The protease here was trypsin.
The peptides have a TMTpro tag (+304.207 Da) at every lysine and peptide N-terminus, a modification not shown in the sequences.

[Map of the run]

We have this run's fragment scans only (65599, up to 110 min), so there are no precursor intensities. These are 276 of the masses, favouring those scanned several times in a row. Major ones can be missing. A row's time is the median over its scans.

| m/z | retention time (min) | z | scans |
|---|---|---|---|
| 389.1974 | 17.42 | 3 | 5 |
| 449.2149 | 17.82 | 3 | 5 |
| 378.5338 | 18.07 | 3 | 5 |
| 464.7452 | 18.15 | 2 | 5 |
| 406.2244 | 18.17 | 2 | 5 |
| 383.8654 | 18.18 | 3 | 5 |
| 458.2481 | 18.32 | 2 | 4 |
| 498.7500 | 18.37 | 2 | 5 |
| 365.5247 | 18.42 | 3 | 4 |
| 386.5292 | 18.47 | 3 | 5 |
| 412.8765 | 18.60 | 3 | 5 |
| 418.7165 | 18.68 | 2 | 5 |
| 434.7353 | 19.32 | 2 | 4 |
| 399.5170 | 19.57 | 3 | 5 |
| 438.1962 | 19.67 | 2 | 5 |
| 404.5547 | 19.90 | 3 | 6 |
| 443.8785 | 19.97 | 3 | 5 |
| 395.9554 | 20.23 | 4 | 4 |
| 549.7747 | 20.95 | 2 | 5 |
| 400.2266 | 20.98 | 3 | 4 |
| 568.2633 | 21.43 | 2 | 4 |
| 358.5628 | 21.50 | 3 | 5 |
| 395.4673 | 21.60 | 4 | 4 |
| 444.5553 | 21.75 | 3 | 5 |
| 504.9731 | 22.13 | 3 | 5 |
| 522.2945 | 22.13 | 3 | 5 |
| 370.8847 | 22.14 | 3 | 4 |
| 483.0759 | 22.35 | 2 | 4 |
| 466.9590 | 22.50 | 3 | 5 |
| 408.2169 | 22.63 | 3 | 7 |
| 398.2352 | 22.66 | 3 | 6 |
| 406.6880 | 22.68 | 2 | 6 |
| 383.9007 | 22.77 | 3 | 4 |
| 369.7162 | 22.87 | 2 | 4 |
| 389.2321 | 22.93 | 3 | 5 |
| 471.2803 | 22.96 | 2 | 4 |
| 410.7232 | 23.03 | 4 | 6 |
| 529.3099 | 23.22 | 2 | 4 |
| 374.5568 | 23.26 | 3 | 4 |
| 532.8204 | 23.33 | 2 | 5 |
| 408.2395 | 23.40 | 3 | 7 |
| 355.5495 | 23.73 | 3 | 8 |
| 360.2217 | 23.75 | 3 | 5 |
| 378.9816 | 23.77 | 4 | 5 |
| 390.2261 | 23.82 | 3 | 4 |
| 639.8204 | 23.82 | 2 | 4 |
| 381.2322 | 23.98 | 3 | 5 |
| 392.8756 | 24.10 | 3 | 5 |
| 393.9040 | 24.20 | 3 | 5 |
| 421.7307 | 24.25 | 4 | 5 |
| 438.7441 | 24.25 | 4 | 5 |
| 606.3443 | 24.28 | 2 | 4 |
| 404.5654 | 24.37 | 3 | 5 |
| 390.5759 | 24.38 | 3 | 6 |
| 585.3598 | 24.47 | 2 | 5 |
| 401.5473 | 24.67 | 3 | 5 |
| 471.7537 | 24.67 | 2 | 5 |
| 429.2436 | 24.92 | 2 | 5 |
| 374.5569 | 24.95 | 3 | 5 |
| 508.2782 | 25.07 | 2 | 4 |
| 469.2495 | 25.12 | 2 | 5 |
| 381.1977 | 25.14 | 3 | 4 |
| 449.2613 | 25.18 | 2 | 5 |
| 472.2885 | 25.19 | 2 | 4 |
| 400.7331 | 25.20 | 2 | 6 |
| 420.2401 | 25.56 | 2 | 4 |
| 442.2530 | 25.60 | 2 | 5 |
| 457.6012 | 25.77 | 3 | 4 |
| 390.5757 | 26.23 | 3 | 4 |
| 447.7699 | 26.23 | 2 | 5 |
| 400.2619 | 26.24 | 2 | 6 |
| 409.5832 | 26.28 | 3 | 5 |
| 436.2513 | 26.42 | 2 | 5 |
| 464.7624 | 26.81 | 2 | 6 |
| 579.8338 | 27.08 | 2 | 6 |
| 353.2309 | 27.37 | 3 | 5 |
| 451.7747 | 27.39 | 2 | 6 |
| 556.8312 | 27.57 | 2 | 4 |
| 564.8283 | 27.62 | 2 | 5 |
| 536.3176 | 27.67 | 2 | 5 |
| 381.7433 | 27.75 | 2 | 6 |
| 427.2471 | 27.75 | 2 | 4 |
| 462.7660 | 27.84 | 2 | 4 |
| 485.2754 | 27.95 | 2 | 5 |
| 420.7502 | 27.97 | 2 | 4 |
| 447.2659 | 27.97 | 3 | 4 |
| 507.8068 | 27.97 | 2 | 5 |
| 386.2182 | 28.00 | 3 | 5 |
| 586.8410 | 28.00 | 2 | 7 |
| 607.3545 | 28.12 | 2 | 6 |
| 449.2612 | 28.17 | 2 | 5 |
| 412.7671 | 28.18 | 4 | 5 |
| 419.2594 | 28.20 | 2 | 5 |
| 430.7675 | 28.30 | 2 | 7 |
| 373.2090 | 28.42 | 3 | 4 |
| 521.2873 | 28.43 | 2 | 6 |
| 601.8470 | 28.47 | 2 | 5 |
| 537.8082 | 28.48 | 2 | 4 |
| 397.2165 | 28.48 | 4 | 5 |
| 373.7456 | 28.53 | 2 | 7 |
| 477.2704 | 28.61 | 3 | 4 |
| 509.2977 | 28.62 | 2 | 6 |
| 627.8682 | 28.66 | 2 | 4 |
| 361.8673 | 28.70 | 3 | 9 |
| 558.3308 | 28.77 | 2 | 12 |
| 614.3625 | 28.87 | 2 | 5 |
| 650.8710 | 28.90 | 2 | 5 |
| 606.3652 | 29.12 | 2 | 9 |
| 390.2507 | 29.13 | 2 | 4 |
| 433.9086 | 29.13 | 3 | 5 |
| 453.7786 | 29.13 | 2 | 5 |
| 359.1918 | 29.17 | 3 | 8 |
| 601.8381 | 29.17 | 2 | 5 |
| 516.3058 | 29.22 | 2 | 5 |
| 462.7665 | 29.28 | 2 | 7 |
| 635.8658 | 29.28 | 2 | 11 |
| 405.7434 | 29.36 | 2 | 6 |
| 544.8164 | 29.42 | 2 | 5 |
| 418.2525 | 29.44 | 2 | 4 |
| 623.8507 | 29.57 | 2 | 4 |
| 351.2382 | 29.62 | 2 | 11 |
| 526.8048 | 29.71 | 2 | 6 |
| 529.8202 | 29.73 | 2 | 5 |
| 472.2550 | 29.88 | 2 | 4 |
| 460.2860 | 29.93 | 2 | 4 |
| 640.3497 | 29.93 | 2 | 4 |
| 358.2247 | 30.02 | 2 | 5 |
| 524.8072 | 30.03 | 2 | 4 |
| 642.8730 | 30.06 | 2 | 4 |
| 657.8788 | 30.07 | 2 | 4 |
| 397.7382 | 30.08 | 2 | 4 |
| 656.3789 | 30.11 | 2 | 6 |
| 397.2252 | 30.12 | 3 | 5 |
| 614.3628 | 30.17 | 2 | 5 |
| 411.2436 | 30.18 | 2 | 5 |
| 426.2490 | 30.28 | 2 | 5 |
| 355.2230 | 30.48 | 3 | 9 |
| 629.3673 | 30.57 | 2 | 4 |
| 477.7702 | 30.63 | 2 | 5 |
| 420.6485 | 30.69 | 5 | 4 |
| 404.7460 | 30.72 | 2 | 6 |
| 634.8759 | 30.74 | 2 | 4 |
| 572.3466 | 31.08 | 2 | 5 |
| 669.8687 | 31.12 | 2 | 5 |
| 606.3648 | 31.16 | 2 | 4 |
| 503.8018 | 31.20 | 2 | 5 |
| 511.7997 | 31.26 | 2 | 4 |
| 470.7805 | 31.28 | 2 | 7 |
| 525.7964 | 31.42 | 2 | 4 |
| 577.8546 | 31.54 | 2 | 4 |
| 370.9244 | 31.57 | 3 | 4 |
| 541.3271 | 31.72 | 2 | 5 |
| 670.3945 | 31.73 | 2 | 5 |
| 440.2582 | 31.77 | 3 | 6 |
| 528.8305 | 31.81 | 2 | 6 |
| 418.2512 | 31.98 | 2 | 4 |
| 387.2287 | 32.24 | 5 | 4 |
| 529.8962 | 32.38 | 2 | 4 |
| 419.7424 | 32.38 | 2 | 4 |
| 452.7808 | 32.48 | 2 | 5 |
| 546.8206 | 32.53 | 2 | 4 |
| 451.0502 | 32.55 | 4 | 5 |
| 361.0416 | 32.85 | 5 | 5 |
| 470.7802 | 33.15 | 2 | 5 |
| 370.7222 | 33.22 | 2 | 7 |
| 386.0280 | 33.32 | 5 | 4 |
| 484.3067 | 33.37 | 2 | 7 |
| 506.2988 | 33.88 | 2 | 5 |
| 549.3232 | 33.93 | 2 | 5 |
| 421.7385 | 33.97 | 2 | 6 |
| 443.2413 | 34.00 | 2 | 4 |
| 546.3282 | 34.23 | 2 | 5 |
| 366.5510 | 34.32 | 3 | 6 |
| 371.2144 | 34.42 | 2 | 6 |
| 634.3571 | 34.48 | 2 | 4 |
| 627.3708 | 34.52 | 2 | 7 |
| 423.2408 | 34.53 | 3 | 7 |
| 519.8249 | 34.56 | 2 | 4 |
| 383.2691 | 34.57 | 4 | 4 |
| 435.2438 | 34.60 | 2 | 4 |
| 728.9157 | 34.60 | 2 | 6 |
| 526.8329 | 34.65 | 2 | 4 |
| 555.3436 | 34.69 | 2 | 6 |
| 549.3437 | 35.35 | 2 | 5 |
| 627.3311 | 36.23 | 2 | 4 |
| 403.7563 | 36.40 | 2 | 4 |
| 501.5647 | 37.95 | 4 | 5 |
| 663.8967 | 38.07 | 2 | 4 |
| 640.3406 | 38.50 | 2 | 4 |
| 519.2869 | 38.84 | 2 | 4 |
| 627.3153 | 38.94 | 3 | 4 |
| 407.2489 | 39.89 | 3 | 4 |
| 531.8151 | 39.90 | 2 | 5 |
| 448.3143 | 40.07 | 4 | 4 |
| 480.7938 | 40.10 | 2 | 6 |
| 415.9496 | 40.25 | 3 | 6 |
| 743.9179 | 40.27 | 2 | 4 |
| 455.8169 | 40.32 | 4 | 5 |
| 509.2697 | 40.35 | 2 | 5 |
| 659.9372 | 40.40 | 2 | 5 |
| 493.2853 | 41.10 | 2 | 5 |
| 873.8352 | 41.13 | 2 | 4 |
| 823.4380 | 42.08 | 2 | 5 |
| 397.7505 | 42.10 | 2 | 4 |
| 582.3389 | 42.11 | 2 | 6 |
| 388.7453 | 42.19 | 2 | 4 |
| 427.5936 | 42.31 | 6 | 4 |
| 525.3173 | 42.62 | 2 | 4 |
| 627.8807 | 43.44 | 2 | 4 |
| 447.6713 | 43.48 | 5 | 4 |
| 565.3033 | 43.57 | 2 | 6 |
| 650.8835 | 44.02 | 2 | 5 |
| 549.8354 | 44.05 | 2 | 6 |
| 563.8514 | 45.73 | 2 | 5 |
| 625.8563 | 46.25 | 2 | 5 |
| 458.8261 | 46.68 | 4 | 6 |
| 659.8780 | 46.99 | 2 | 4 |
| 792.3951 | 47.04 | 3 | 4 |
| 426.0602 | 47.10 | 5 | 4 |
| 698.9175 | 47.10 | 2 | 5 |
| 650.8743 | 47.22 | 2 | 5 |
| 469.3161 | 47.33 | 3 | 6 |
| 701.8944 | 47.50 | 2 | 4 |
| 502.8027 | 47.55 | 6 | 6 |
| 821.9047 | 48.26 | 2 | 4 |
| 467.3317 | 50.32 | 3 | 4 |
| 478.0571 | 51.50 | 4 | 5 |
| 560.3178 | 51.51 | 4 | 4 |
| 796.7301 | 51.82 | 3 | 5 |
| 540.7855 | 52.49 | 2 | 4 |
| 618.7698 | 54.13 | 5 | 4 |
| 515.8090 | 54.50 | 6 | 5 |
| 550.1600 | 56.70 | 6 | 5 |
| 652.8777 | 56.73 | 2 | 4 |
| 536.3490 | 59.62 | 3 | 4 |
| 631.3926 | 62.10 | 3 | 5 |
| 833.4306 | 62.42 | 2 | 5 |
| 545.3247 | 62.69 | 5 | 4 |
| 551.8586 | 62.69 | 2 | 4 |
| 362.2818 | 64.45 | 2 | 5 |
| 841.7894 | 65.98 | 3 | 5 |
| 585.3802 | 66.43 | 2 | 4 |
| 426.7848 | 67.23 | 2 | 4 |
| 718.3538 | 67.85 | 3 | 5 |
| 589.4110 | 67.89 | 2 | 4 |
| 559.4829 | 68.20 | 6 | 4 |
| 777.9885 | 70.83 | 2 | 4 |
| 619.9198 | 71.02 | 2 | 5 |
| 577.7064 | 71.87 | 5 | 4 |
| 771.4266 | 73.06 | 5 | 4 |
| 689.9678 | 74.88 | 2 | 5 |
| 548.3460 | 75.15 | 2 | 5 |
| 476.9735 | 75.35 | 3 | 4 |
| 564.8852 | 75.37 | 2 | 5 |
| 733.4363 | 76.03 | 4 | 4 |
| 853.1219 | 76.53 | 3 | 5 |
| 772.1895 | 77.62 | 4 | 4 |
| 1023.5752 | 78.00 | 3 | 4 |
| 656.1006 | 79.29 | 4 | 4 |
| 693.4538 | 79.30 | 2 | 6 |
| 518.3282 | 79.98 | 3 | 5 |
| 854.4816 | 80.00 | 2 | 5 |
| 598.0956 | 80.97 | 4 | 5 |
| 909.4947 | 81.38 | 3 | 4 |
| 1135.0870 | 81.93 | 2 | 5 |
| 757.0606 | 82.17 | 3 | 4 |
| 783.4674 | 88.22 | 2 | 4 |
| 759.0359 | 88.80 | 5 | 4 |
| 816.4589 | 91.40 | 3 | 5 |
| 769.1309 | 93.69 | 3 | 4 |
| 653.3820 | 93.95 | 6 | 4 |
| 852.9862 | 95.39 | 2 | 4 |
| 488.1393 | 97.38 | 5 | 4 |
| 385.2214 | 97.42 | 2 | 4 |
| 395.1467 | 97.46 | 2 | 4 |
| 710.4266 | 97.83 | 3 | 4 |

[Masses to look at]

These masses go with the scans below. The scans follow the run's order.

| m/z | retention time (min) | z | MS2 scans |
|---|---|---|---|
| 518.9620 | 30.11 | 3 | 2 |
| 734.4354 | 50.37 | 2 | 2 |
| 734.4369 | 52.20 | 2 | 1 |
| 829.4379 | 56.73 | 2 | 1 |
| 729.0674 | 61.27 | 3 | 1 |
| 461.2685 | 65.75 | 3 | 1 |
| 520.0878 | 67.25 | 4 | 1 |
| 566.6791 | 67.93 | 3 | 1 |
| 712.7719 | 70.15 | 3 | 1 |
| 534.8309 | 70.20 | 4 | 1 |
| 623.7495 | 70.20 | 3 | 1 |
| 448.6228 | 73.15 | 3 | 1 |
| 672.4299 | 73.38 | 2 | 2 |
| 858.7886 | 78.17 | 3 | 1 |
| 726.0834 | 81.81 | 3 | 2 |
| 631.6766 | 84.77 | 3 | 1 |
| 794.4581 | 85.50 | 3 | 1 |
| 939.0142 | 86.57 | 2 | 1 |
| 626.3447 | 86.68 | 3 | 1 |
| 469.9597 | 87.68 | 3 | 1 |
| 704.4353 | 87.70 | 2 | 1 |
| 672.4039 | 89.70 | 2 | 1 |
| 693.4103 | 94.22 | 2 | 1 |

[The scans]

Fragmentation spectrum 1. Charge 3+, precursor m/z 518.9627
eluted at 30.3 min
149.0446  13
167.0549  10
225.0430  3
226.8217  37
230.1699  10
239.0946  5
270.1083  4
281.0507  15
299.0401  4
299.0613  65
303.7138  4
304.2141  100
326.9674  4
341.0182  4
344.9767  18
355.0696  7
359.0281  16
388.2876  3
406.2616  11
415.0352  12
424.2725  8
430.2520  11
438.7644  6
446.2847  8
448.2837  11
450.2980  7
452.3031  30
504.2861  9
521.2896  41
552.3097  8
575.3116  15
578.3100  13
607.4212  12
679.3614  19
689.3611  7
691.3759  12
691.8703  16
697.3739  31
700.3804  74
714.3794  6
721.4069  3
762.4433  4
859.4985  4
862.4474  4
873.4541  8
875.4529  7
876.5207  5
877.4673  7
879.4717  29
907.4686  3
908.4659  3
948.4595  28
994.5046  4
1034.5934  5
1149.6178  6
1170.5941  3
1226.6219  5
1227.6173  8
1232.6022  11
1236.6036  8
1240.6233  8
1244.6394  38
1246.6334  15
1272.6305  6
Interpretation: TN[+0.9840]GTPGDKR
Conf.: 0.95
Fragment matches: y2 2+ at 304.2141, b2 at 521.2896, b7 at 948.4595, b4 at 679.3614, y8 2+ at 575.3116, b3 at 578.3100, y2 at 607.4212, b1 at 406.2616, y5-NH3 2+ at 430.2520, y5 2+ at 438.7644, y8 at 1149.6178, y5 at 876.5207, y7 at 1034.5934, y5-NH3 at 859.4985, internal-PGD at 270.1083, y4-NH3 at 762.4433

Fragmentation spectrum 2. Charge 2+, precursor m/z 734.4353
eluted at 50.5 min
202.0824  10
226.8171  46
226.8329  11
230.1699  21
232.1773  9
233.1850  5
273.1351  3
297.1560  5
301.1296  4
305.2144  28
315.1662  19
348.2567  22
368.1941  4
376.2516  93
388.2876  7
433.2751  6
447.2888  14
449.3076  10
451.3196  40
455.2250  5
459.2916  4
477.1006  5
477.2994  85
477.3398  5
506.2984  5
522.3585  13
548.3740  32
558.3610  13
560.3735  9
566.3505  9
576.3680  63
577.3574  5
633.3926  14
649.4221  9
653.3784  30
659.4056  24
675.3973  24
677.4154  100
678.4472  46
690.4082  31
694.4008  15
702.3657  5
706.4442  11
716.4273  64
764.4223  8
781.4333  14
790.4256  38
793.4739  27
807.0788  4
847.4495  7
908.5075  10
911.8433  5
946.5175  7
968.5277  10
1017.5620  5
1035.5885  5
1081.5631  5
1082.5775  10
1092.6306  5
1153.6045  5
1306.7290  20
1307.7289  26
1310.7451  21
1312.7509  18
Interpretation: AALDN[+0.9840]GVAK
Conf.: 0.99
Fragment matches: b1 at 376.2516, y4 at 678.4472, y1 at 451.3196, b5 at 790.4256, cleaved tag at 305.2144, y5 at 793.4739, b4 at 675.3973, a1 at 348.2567, b2 at 447.2888, y2 at 522.3585, y6 at 908.5075, b3 at 560.3735, b6 at 847.4495, b7 at 946.5175, y8 at 1092.6306, b8 at 1017.5620

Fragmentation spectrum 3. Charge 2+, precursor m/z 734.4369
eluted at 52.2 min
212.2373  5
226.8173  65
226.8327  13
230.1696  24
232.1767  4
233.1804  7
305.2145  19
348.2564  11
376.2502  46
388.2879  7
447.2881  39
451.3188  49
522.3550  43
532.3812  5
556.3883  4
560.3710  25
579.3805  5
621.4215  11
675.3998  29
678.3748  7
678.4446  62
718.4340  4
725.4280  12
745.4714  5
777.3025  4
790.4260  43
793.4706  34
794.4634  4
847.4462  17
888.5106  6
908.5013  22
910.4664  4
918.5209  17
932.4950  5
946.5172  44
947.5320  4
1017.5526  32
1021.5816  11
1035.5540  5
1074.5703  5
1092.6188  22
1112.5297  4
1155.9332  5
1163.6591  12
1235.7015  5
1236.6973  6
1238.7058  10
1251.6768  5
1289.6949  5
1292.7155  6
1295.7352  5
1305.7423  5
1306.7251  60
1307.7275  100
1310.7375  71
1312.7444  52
Same precursor as scan 2, but 2 min later. The peaks in common include that scan's b7, b8, y1, y2, y4, y5, y6 and y8.
Interpretation: AALDN[+0.9840]GVAK
Conf.: 0.99
Fragment matches: y4 at 678.4446, y1 at 451.3188, b1 at 376.2502, b7 at 946.5172, y2 at 522.3550, b5 at 790.4260, b2 at 447.2881, y5 at 793.4706, b8 at 1017.5526, b4 at 675.3998, b3 at 560.3710, y8 at 1092.6188, y6 at 908.5013, cleaved tag at 305.2145, a7 at 918.5209, b6 at 847.4462, precursor-H2O 2+ at 725.4280, y3 at 621.4215, y7 at 1021.5816, a1 at 348.2564, a3 at 532.3812

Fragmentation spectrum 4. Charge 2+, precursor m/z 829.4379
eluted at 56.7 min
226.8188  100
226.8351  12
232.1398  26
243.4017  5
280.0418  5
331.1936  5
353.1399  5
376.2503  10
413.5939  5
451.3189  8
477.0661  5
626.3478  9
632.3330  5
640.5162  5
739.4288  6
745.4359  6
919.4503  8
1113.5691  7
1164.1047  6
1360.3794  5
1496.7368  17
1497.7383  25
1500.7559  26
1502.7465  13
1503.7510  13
Interpretation: ASYLGTESVVDGR
Conf.: 0.99
Fragment matches: y2 at 232.1398, b1 at 376.2503, b3 at 626.3478, y9 at 919.4503, b8 at 1113.5691, b4 at 739.4288, y6 at 632.3330

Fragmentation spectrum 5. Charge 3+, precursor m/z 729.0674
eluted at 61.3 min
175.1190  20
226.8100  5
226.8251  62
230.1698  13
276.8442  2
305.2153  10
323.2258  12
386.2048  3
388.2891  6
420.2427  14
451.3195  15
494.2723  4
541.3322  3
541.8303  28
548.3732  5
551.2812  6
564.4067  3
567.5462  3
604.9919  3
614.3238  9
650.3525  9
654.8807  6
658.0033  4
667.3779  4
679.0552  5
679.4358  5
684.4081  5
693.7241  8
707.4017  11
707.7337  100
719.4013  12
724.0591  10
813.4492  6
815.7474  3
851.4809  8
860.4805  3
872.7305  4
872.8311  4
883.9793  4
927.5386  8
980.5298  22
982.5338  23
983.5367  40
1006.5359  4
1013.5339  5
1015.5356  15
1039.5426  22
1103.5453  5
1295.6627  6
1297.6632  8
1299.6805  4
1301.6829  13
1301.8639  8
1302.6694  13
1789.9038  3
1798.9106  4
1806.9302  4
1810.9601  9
Interpretation: DMVKPEEM[+15.9949]VVLDR
Conf.: 0.99
Fragment matches: precursor-CH4SO 3+ at 707.7337, b4 2+ at 541.8303, y9-CH4SO at 1039.5426, y1 at 175.1190, b1 at 420.2427, b7 2+ at 719.4013, cleaved tag at 305.2153, b3 at 650.3525, b6 2+ at 654.8807, y7-CH4SO at 813.4492, b2 at 551.2812, y6-CH4SO at 684.4081, y9 at 1103.5453, y3-NH3 at 386.2048

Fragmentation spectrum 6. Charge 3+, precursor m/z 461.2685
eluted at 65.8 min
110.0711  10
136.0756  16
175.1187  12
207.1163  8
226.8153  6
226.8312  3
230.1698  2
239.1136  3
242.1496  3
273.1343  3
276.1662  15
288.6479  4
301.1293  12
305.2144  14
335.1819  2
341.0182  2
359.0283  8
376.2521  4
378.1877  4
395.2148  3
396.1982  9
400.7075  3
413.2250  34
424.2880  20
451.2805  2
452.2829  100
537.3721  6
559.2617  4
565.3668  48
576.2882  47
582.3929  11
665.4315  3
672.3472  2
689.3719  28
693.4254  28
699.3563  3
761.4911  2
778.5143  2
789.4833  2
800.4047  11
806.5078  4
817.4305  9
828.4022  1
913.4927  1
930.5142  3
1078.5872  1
Interpretation: FLQLYHTR
Conf.: 0.99
Fragment matches: b1 at 452.2829, b2 at 565.3668, y4 at 576.2882, y3 at 413.2250, y5 at 689.3719, b3 at 693.4254, a1 at 424.2880, imm(Y) at 136.0756, y2 at 276.1662, cleaved tag at 305.2144, internal-YH at 301.1293, y1 at 175.1187, y6-NH3 at 800.4047, imm(H) at 110.0711, y6 at 817.4305, y3-NH3 at 396.1982, y3 2+ at 207.1163, a2 at 537.3721, b4 at 806.5078, y4 2+ at 288.6479, y4-NH3 at 559.2617, y7 at 930.5142, internal-HT at 239.1136, a3 at 665.4315, y3-H2O at 395.2148, y6-NH3 2+ at 400.7075, internal-YH-CO at 273.1343, internal-LQ at 242.1496, y5-NH3 at 672.3472, b4-NH3 at 789.4833, a4 at 778.5143, y7-NH3 at 913.4927

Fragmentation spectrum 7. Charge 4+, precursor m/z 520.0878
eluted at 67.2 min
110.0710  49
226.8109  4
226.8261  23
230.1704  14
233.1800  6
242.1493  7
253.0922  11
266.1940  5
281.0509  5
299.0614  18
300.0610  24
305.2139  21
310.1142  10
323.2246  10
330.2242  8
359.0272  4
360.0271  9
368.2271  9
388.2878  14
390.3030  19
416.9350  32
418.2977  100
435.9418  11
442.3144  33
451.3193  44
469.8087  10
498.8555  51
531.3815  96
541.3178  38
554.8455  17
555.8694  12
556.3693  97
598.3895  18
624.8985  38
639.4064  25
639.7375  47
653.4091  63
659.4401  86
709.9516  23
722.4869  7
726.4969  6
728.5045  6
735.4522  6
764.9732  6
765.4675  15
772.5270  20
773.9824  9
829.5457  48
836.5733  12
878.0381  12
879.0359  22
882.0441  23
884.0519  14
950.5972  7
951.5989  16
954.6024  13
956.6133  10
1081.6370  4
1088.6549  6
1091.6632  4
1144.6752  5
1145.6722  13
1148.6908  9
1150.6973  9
Interpretation: LIQLGHDLKK
Conf.: 0.99
Fragment matches: b1 at 418.2977, y4 2+ at 556.3693, b2 at 531.3815, b3 at 659.4401, y6 2+ at 653.4091, y3 2+ at 498.8555, imm(H) at 110.0710, b5 at 829.5457, y1 at 451.3193, y5 2+ at 624.8985, b7 2+ at 541.3178, y2 2+ at 442.3144, y5 3+ at 416.9350, y7 2+ at 709.9516, cleaved tag at 305.2139, b4 at 772.5270, a1 at 390.3030, y8-NH3 2+ at 765.4675, y6 3+ at 435.9418, internal-HD at 253.0922, internal-GHD at 310.1142, y8 2+ at 773.9824, internal-IQ at 242.1493, y8-H2O 2+ at 764.9732, b7 at 1081.6370

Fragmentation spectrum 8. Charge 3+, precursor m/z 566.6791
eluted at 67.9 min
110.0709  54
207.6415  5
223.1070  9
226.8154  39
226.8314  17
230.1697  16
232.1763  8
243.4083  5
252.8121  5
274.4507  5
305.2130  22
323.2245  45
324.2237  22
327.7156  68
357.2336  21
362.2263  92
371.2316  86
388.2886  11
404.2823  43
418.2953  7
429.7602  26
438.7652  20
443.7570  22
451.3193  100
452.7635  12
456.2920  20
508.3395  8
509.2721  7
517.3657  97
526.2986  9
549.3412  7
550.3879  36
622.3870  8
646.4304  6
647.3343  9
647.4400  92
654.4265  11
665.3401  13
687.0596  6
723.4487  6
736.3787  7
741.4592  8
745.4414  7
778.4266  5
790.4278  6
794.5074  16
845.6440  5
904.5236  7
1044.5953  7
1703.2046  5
Interpretation: VIHSYFPVK
Conf.: 0.99
Fragment matches: y1 at 451.3193, b2 at 517.3657, y3 at 647.4400, b4-H2O 2+ at 362.2263, b4 2+ at 371.2316, b3 2+ at 327.7156, imm(H) at 110.0709, b1 at 404.2823, y2 at 550.3879, y3 2+ at 324.2237, b5-H2O 2+ at 443.7570, cleaved tag at 305.2130, y4 at 794.5074, b5 2+ at 452.7635, b3 at 654.4265, b6 2+ at 526.2986, b4 at 741.4592, y6 at 1044.5953, b5 at 904.5236, b4-H2O at 723.4487

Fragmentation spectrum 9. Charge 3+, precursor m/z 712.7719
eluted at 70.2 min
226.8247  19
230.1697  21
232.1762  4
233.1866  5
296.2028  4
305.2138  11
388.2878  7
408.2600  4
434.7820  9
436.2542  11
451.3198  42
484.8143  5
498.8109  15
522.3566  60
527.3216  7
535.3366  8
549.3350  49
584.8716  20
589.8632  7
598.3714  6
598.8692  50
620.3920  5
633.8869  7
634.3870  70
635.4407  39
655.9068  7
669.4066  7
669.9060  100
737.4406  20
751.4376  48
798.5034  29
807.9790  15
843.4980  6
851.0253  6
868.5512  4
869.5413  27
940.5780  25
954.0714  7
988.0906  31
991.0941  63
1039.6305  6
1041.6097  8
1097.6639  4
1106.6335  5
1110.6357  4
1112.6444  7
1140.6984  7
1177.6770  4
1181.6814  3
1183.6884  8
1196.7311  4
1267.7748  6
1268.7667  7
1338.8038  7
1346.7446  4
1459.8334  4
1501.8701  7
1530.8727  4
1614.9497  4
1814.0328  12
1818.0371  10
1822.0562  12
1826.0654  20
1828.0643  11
Interpretation: MKQTVAAYIAK
Conf.: 0.99
Fragment matches: b7 2+ at 669.9060, b6 2+ at 634.3870, y2 at 522.3566, b5 2+ at 598.8692, b4 2+ at 549.3350, b8 2+ at 751.4376, y1 at 451.3198, y3 at 635.4407, y4 at 798.5034, y5 at 869.5413, y6 at 940.5780, b3 2+ at 498.8109, b9 2+ at 807.9790, cleaved tag at 305.2138, b1 at 436.2542, b2 2+ at 434.7820, b5-H2O 2+ at 589.8632, y8 at 1140.6984, b7 at 1338.8038, b8 at 1501.8701, b6 at 1267.7748, y10 2+ at 851.0253, b10 2+ at 843.4980, b4 at 1097.6639, b5 at 1196.7311, b9 at 1614.9497, b2 at 868.5512, a1 at 408.2600

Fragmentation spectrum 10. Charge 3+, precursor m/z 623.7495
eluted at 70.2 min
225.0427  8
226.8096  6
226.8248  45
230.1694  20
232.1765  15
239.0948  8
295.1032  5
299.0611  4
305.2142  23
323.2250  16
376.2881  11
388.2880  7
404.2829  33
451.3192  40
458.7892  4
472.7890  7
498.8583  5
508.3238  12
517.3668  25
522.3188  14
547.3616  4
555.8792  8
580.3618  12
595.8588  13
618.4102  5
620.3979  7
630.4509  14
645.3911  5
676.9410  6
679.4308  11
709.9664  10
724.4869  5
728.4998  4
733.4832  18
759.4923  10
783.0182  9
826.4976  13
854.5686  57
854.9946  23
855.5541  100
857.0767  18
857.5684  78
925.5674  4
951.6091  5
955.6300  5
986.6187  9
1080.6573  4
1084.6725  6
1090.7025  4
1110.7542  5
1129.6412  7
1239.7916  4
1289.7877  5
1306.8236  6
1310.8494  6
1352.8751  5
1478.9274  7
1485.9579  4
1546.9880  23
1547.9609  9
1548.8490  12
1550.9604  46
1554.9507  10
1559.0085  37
Interpretation: VLIENLKK
Conf.: 0.99
Fragment matches: y1 at 451.3192, b1 at 404.2829, b2 at 517.3668, cleaved tag at 305.2142, y7 2+ at 733.4832, b3 at 630.4509, a1 at 376.2881, b7 2+ at 709.9664, b4 at 759.4923, b6 at 986.6187, y4 2+ at 555.8792, y5 2+ at 620.3979, y6 2+ at 676.9410, y4 at 1110.7542, y3 2+ at 498.8583, y6 at 1352.8751, y5 at 1239.7916, y4-NH3 2+ at 547.3616

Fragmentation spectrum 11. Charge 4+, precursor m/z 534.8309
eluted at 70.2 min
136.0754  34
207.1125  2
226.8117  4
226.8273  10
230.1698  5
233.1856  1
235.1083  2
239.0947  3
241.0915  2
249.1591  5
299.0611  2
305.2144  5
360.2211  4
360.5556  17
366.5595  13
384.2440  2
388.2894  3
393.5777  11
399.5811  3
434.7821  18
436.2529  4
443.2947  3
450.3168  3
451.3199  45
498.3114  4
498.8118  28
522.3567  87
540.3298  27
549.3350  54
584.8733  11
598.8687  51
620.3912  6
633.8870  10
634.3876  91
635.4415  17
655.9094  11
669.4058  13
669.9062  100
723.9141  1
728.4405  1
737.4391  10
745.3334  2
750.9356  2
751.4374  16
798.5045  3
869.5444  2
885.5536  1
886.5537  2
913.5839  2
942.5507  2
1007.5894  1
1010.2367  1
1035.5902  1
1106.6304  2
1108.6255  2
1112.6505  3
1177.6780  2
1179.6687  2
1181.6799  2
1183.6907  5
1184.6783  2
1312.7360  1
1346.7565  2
Same neutral mass as scan 9, in a different charge state and at about the same time. Shared peaks include that scan's b6 2+, b7 2+, b8 2+, y1, y2, y3, y4 and y5.
Interpretation: MKQTVAAYIAK
Conf.: 0.99
Fragment matches: b7 2+ at 669.9062, b6 2+ at 634.3876, y2 at 522.3567, b4 2+ at 549.3350, b5 2+ at 598.8687, y1 at 451.3199, imm(Y) at 136.0754, b3 2+ at 498.8118, b4-H2O 2+ at 540.3298, b2 2+ at 434.7821, y3 at 635.4415, b8 2+ at 751.4374, cleaved tag at 305.2144, b1 at 436.2529, y4 at 798.5045, internal-AY-CO at 207.1125, y5 at 869.5444, internal-AY at 235.1083

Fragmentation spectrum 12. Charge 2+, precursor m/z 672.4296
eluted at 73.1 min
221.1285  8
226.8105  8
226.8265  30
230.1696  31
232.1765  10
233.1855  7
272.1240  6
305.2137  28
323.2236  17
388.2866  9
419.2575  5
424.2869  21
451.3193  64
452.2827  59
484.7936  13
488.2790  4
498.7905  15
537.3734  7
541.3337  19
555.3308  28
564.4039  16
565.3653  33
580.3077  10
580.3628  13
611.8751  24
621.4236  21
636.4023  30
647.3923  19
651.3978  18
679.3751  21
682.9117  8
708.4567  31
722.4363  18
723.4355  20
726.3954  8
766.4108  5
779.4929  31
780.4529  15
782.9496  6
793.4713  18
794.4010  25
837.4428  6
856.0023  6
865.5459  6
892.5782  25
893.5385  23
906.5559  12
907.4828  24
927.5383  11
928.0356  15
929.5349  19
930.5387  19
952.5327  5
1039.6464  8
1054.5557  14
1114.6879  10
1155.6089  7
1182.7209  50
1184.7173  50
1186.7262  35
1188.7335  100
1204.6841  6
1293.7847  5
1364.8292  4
Interpretation: FLASGLK
Conf.: 0.99
Fragment matches: y1 at 451.3193, b1 at 452.2827, b2 at 565.3653, y4 at 708.4567, y5 at 779.4929, b3 at 636.4023, cleaved tag at 305.2137, y6 at 892.5782, b6 at 893.5385, y3 at 621.4236, a1 at 424.2869, b4 at 723.4355, y2 at 564.4039, b5 at 780.4529, a2 at 537.3734, a6 at 865.5459

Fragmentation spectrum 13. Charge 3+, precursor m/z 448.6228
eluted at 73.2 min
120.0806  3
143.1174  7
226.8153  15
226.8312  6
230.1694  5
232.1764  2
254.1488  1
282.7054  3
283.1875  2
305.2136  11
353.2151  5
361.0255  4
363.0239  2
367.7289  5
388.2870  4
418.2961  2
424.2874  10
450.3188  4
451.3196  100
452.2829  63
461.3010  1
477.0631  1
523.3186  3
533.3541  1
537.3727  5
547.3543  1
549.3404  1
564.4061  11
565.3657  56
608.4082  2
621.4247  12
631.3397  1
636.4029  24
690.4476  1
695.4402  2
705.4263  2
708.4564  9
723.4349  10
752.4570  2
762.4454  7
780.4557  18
Same neutral mass as scan 12, at another charge and at about the same time. Recurring here: scan 12's b2, b3, b4, b5, y1, y2, y3 and y4.
Interpretation: FLASGLK
Conf.: 0.99
Fragment matches: y1 at 451.3196, b1 at 452.2829, b2 at 565.3657, b3 at 636.4029, b5 at 780.4557, y3 at 621.4247, cleaved tag at 305.2136, y2 at 564.4061, a1 at 424.2874, b4 at 723.4349, y4 at 708.4564, b5-H2O at 762.4454, a2 at 537.3727, imm(F) at 120.0806, y2 2+ at 282.7054, b4-H2O at 705.4263, a3 at 608.4082, a4 at 695.4402, a5 at 752.4570, y4-H2O at 690.4476, b2-H2O at 547.3543

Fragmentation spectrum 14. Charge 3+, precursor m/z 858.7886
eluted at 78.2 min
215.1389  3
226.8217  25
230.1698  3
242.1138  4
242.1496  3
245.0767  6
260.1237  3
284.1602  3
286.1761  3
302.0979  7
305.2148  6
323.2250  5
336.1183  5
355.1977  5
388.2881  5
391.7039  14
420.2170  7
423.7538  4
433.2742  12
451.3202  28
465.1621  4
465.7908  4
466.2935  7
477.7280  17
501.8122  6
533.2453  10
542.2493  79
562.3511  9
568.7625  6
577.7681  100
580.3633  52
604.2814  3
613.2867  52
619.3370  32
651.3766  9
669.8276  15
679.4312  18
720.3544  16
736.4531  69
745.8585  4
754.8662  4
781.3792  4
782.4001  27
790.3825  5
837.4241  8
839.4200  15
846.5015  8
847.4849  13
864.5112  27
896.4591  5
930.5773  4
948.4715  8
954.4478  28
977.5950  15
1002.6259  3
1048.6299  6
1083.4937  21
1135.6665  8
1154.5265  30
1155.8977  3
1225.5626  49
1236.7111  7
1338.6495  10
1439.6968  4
Interpretation: QADYGDEAALTSALQGVEK
Conf.: 0.99
Fragment matches: y4 at 736.4531, y2 at 580.3633, b9 at 1225.5626, b3 at 619.3370, b8 at 1154.5265, y1 at 451.3202, b6 at 954.4478, b4 at 782.4001, y5 at 864.5112, b7 at 1083.4937, y3 at 679.4312, b5 at 839.4200, y6 at 977.5950, y5-NH3 at 847.4849, b1 at 433.2742, b10 at 1338.6495, y2-H2O at 562.3511, y8 at 1135.6665, y5-H2O at 846.5015, y9 at 1236.7111, internal-GDE at 302.0979, y7 at 1048.6299, cleaved tag at 305.2148, internal-DE at 245.0767, internal-DYG at 336.1183, y5-H2O 2+ at 423.7538, b11 at 1439.6968, internal-TSA-H2O at 242.1138, internal-YGDE at 465.1621, internal-ALT at 286.1761, internal-LQ at 242.1496, internal-LT at 215.1389, internal-TSA at 260.1237

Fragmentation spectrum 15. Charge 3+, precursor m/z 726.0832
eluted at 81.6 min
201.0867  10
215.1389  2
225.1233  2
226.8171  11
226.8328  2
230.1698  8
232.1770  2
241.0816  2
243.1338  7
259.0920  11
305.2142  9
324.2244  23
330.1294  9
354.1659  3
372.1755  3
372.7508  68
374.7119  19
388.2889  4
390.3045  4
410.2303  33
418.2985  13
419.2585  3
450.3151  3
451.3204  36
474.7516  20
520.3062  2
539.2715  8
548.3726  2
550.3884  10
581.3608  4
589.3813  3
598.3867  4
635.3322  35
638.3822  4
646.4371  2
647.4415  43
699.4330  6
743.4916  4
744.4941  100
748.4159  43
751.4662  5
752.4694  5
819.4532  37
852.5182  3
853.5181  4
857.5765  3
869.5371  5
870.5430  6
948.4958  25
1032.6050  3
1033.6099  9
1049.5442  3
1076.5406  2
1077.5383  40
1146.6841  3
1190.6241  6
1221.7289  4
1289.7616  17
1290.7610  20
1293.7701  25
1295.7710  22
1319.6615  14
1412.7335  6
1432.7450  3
Interpretation: NTDIAEELELPPVK
Conf.: 0.99
Fragment matches: y4 at 744.4941, y4 2+ at 372.7508, b4 at 748.4159, y3 at 647.4415, b7 at 1077.5383, b5 at 819.4532, y1 at 451.3204, b3 at 635.3322, b6 at 948.4958, y3 2+ at 324.2244, b9 at 1319.6615, internal-EE at 259.0920, internal-AE at 201.0867, y2 at 550.3884, internal-AEE at 330.1294, cleaved tag at 305.2142, internal-EL at 243.1338, b8 at 1190.6241, a7 at 1049.5442, y5 at 857.5765, internal-EEL-H2O at 354.1659, b10 at 1432.7450, b1 at 419.2585, internal-EEL at 372.1755, internal-EL-CO at 215.1389, b2 at 520.3062, internal-EL-H2O at 225.1233, internal-EE-H2O at 241.0816
Apparently also in the isolation window: LYGLTFK (2+, m/z 725.45): b2 at 581.3608, y2 at 598.3867, b3 at 638.3822, y3 at 699.4330, b4 at 751.4662, b5 at 852.5182, y5 at 869.5371, y6 at 1032.6050

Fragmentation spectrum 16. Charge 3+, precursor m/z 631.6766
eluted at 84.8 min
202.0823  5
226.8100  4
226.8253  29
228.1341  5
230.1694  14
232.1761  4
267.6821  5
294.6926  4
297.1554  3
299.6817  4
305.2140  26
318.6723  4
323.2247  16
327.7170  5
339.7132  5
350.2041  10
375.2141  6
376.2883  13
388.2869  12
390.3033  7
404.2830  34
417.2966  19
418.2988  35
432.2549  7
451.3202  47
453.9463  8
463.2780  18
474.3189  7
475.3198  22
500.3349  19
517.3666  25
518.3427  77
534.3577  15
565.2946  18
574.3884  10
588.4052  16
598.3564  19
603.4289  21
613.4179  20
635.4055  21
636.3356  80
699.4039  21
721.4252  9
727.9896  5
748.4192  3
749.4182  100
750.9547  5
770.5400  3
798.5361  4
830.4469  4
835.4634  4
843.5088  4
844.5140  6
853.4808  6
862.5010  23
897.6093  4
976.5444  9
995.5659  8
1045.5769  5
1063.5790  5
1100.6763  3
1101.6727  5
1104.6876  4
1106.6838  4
Interpretation: MEAIINSMTM[+15.9949]K
Conf.: 0.99
Fragment matches: b4 at 749.4182, b3 at 636.3356, y1 at 451.3202, cleaved tag at 305.2140, b5 at 862.5010, y3 at 699.4039, y3-CH4SO at 635.4055, y2 at 598.3564, b2 at 565.2946, y2-CH4SO at 534.3577, y3 2+ at 350.2041, b6 at 976.5444, a4 at 721.4252, y5-CH4SO at 853.4808, b7-H2O at 1045.5769, b7 at 1063.5790, y2-CH4SO 2+ at 267.6821, y4 at 830.4469, y2 2+ at 299.6817
Apparently also in the isolation window: LLGPIVPGTVVPNGVR (3+, m/z 631.39): b3 at 588.4052, b5 at 798.5361, b6 at 897.6093, y10 at 995.5659

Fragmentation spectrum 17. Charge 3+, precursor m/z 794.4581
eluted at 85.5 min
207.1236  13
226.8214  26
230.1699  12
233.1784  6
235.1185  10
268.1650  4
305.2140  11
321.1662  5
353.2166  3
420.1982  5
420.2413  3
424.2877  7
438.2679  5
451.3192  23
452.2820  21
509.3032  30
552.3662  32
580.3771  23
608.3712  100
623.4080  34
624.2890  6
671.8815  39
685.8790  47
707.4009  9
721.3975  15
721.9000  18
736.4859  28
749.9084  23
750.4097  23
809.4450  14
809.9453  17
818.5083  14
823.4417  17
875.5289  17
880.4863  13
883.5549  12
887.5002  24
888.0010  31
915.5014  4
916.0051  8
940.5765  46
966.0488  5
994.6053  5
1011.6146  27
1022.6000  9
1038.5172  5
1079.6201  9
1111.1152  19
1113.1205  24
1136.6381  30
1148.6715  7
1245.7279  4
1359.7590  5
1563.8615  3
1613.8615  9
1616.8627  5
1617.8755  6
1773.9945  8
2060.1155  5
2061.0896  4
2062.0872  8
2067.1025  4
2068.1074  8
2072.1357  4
Interpretation: FGVPLGFGGPHAGFLATK
Conf.: 0.99
Fragment matches: b3 at 608.3712, b11 2+ at 685.8790, y6 at 940.5765, y3 at 623.4080, y2 at 552.3662, y15 2+ M+1 at 888.0010, b2 at 509.3032, b9 at 1136.6381, y4 at 736.4859, y7 at 1011.6146, y15 2+ at 887.5002, a3 at 580.3771, b13 2+ M+1 at 750.4097, y1 at 451.3192, b13 2+ at 749.9084, b1 at 452.2820, b12 2+ M+1 at 721.9000, b6 at 875.5289, b14 2+ at 823.4417, b12 2+ at 721.3975, b5 at 818.5083, internal-PH-CO at 207.1236, y5 at 883.5549, cleaved tag at 305.2140, internal-PH at 235.1185, b8 at 1079.6201, b7 at 1022.6000, y15 at 1773.9945, y8 at 1148.6715, a1 at 424.2877, a7 at 994.6053, y11 at 1359.7590, internal-PLG at 268.1650, y9 at 1245.7279, b16 2+ at 915.5014, y13 at 1563.8615

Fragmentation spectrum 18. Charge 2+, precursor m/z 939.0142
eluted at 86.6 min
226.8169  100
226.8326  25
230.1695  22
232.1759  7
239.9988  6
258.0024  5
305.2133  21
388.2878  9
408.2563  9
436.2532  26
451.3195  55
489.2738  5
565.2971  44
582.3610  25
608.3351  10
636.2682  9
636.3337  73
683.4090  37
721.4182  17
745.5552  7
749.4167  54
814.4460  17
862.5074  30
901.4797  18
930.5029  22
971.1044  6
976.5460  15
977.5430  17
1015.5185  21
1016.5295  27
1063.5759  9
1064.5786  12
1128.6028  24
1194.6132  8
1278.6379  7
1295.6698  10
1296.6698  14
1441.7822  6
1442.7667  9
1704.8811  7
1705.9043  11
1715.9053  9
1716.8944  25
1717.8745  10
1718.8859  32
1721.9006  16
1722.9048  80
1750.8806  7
Compared with scan 16, this peptide measures about 15.99 Da lighter. The peaks in common include that scan's b2, b3, b4, b5, b6, b7 and y1. Moved by the same mass: that scan's y2 to 582.3610, y3 to 683.4090, y4 to 814.4460.
Interpretation: MEAIINSMTMK
Conf.: 0.99
Fragment matches: b3 at 636.3337, y1 at 451.3195, b4 at 749.4167, b2 at 565.2971, y3 at 683.4090, b5 at 862.5074, y6 M+1 at 1016.5295, b1 at 436.2532, y2 at 582.3610, y7 at 1128.6028, precursor-NH3 2+ at 930.5029, y6 at 1015.5185, cleaved tag at 305.2133, y5 at 901.4797, a4 at 721.4182, y4 at 814.4460, b6 M+1 at 977.5430, b6 at 976.5460, b9 M+1 at 1296.6698, a3 at 608.3351, b9 at 1295.6698, a1 at 408.2563, b7 at 1063.5759, b8 at 1194.6132, b9-NH3 at 1278.6379, y10 at 1441.7822

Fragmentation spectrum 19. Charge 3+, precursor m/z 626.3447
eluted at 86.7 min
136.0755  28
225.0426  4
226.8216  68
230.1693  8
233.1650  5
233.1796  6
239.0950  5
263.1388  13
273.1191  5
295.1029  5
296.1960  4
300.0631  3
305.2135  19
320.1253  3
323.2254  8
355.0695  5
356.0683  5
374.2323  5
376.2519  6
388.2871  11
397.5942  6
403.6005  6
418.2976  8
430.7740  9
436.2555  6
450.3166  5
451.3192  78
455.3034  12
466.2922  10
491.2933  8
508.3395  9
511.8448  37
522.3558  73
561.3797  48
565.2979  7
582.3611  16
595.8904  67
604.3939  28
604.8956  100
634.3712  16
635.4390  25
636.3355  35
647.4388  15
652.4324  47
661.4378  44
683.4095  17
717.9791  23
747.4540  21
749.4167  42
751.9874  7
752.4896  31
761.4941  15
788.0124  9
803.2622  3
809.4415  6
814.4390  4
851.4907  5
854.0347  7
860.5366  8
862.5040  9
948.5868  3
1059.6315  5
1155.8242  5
Same neutral mass as scan 18, in a different charge state and at about the same time. Shared peaks include that scan's b1, b2, b3, b4, b5, y1, y2 and y3.
Interpretation: MEAIINSMTMK
Conf.: 0.99
Fragment matches: y1 at 451.3192, b4 at 749.4167, b3 at 636.3355, cleaved tag at 305.2135, y3 at 683.4095, y2 at 582.3611, b5 at 862.5040, b2 at 565.2979, b1 at 436.2555

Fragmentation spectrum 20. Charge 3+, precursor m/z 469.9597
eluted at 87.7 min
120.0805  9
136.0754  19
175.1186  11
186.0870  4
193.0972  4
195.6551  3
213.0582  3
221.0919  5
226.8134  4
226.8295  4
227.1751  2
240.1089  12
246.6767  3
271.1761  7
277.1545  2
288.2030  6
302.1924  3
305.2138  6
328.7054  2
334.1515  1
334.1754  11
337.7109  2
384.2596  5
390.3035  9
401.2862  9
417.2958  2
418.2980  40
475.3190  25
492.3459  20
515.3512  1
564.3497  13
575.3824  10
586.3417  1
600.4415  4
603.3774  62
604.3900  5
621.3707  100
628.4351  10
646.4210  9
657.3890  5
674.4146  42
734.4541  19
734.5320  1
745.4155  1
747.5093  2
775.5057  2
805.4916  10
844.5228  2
Interpretation: IGQAIGYLLR
Conf.: 0.99
Fragment matches: y5 at 621.3707, b3 at 603.3774, b4 at 674.4146, b1 at 418.2980, b2 at 475.3190, y6 at 734.4541, imm(Y) at 136.0754, y4 at 564.3497, internal-IGY at 334.1754, y1 at 175.1186, y7 at 805.4916, a3 at 575.3824, y3 at 401.2862, a1 at 390.3035, a4 at 646.4210, y2-NH3 at 271.1761, cleaved tag at 305.2138, y2 at 288.2030, internal-GY at 221.0919, b4-NH3 at 657.3890, y3-NH3 at 384.2596, internal-GQ at 186.0870, internal-GY-CO at 193.0972, b6 at 844.5228, internal-LL at 227.1751, internal-YL at 277.1545

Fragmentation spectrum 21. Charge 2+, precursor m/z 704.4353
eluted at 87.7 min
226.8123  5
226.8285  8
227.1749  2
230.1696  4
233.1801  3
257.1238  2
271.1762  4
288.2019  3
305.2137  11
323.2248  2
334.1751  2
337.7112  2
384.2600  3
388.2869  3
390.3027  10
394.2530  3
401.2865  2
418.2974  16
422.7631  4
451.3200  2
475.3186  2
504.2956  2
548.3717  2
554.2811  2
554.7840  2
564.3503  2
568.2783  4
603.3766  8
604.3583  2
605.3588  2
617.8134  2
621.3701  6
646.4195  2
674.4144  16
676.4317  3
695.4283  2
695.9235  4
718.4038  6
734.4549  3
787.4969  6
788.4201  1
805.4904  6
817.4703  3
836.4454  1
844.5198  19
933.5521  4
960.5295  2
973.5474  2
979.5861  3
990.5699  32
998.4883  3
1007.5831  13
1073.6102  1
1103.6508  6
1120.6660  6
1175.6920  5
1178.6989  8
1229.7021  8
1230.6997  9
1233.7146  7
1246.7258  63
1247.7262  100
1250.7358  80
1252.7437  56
Same neutral mass as scan 20, in a different charge state and at about the same time. Recurring here: that scan's b4, b6, y2, y3, y4, y5, y6 and y7.
Interpretation: IGQAIGYLLR
Conf.: 0.99
Fragment matches: y9 at 990.5699, b6 at 844.5198, b1 at 418.2974, b4 at 674.4144, b7 at 1007.5831, cleaved tag at 305.2137, a1 at 390.3027, b3 at 603.3766, b8 at 1120.6660, y5 at 621.3701, y7 at 805.4904, b5 at 787.4969, y2-NH3 at 271.1762, precursor-NH3 2+ at 695.9235, y8 at 933.5521, a7 at 979.5861, y2 at 288.2019, y6 at 734.4549, y3-NH3 at 384.2600, precursor-H2O 2+ at 695.4283, internal-IGY at 334.1751, internal-GQA at 257.1238, b2 at 475.3186, y3 at 401.2865, y4 at 564.3503, a4 at 646.4195, y9-NH3 at 973.5474

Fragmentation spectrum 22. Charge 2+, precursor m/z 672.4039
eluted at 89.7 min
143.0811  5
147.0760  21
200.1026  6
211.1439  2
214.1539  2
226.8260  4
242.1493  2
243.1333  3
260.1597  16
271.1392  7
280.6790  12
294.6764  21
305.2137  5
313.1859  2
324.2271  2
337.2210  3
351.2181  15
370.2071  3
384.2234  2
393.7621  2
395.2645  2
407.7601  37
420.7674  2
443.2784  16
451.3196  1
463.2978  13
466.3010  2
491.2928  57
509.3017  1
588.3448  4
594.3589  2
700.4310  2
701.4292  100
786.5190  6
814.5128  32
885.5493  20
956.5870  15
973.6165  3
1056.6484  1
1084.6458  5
Interpretation: WPLIAAQLQ
Conf.: 0.99
Fragment matches: b3 at 701.4292, b1 at 491.2928, b4 at 814.5128, y1 at 147.0760, b5 at 885.5493, y2 at 260.1597, b6 at 956.5870, a1 at 463.2978, internal-AAQ at 271.1392, internal-AQ at 200.1026, a4 at 786.5190, b7 at 1084.6458, cleaved tag at 305.2137, internal-AA at 143.0811, b2 at 588.3448, y3-H2O at 370.2071, y2-NH3 at 243.1333, internal-PLI at 324.2271, internal-PLIA at 395.2645, internal-PL at 211.1439, y2-H2O at 242.1493, internal-IAAQ at 384.2234, internal-PLIAAQ at 594.3589, internal-AQL at 313.1859, internal-PLIAA at 466.3010, a7 at 1056.6484

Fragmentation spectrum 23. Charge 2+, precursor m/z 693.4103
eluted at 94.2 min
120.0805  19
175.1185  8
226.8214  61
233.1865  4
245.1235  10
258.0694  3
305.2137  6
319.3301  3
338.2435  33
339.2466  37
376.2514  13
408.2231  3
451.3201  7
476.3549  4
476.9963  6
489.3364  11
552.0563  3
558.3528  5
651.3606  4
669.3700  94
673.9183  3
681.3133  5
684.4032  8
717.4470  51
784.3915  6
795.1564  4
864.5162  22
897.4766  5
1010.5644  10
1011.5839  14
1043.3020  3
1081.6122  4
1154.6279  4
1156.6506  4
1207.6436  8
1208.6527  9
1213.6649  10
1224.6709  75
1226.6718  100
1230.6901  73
Interpretation: ALLDFFLSR
Conf.: 0.99
Fragment matches: y5 at 669.3700, b4 at 717.4470, b5 at 864.5162, imm(F) at 120.0805, b6 at 1011.5839, b1 at 376.2514, b2 at 489.3364, y8 at 1010.5644, y2-NH3 at 245.1235, y1 at 175.1185, precursor-H2O 2+ at 684.4032, cleaved tag at 305.2137, y6 at 784.3915, y7 at 897.4766, y5-H2O at 651.3606

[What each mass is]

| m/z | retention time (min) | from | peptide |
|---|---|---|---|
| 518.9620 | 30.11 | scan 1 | TN[+0.9840]GTPGDKR |
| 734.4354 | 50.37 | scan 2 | AALDN[+0.9840]GVAK |
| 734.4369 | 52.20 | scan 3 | AALDN[+0.9840]GVAK |
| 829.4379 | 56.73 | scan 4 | ASYLGTESVVDGR |
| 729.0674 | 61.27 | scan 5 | DMVKPEEM[+15.9949]VVLDR |
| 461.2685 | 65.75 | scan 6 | FLQLYHTR |
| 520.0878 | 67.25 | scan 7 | LIQLGHDLKK |
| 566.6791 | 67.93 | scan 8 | VIHSYFPVK |
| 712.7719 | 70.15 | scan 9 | MKQTVAAYIAK |
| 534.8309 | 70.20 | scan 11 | MKQTVAAYIAK |
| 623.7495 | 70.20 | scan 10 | VLIENLKK |
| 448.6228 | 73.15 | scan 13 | FLASGLK |
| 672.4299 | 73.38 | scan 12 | FLASGLK |
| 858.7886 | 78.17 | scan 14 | QADYGDEAALTSALQGVEK |
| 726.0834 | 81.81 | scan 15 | NTDIAEELELPPVK |
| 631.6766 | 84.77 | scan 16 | MEAIINSMTM[+15.9949]K |
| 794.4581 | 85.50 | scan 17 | FGVPLGFGGPHAGFLATK |
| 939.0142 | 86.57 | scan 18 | MEAIINSMTMK |
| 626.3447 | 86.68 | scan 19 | MEAIINSMTMK |
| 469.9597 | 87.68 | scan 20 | IGQAIGYLLR |
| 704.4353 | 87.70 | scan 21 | IGQAIGYLLR |
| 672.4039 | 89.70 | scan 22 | WPLIAAQLQ |
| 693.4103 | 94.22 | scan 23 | ALLDFFLSR |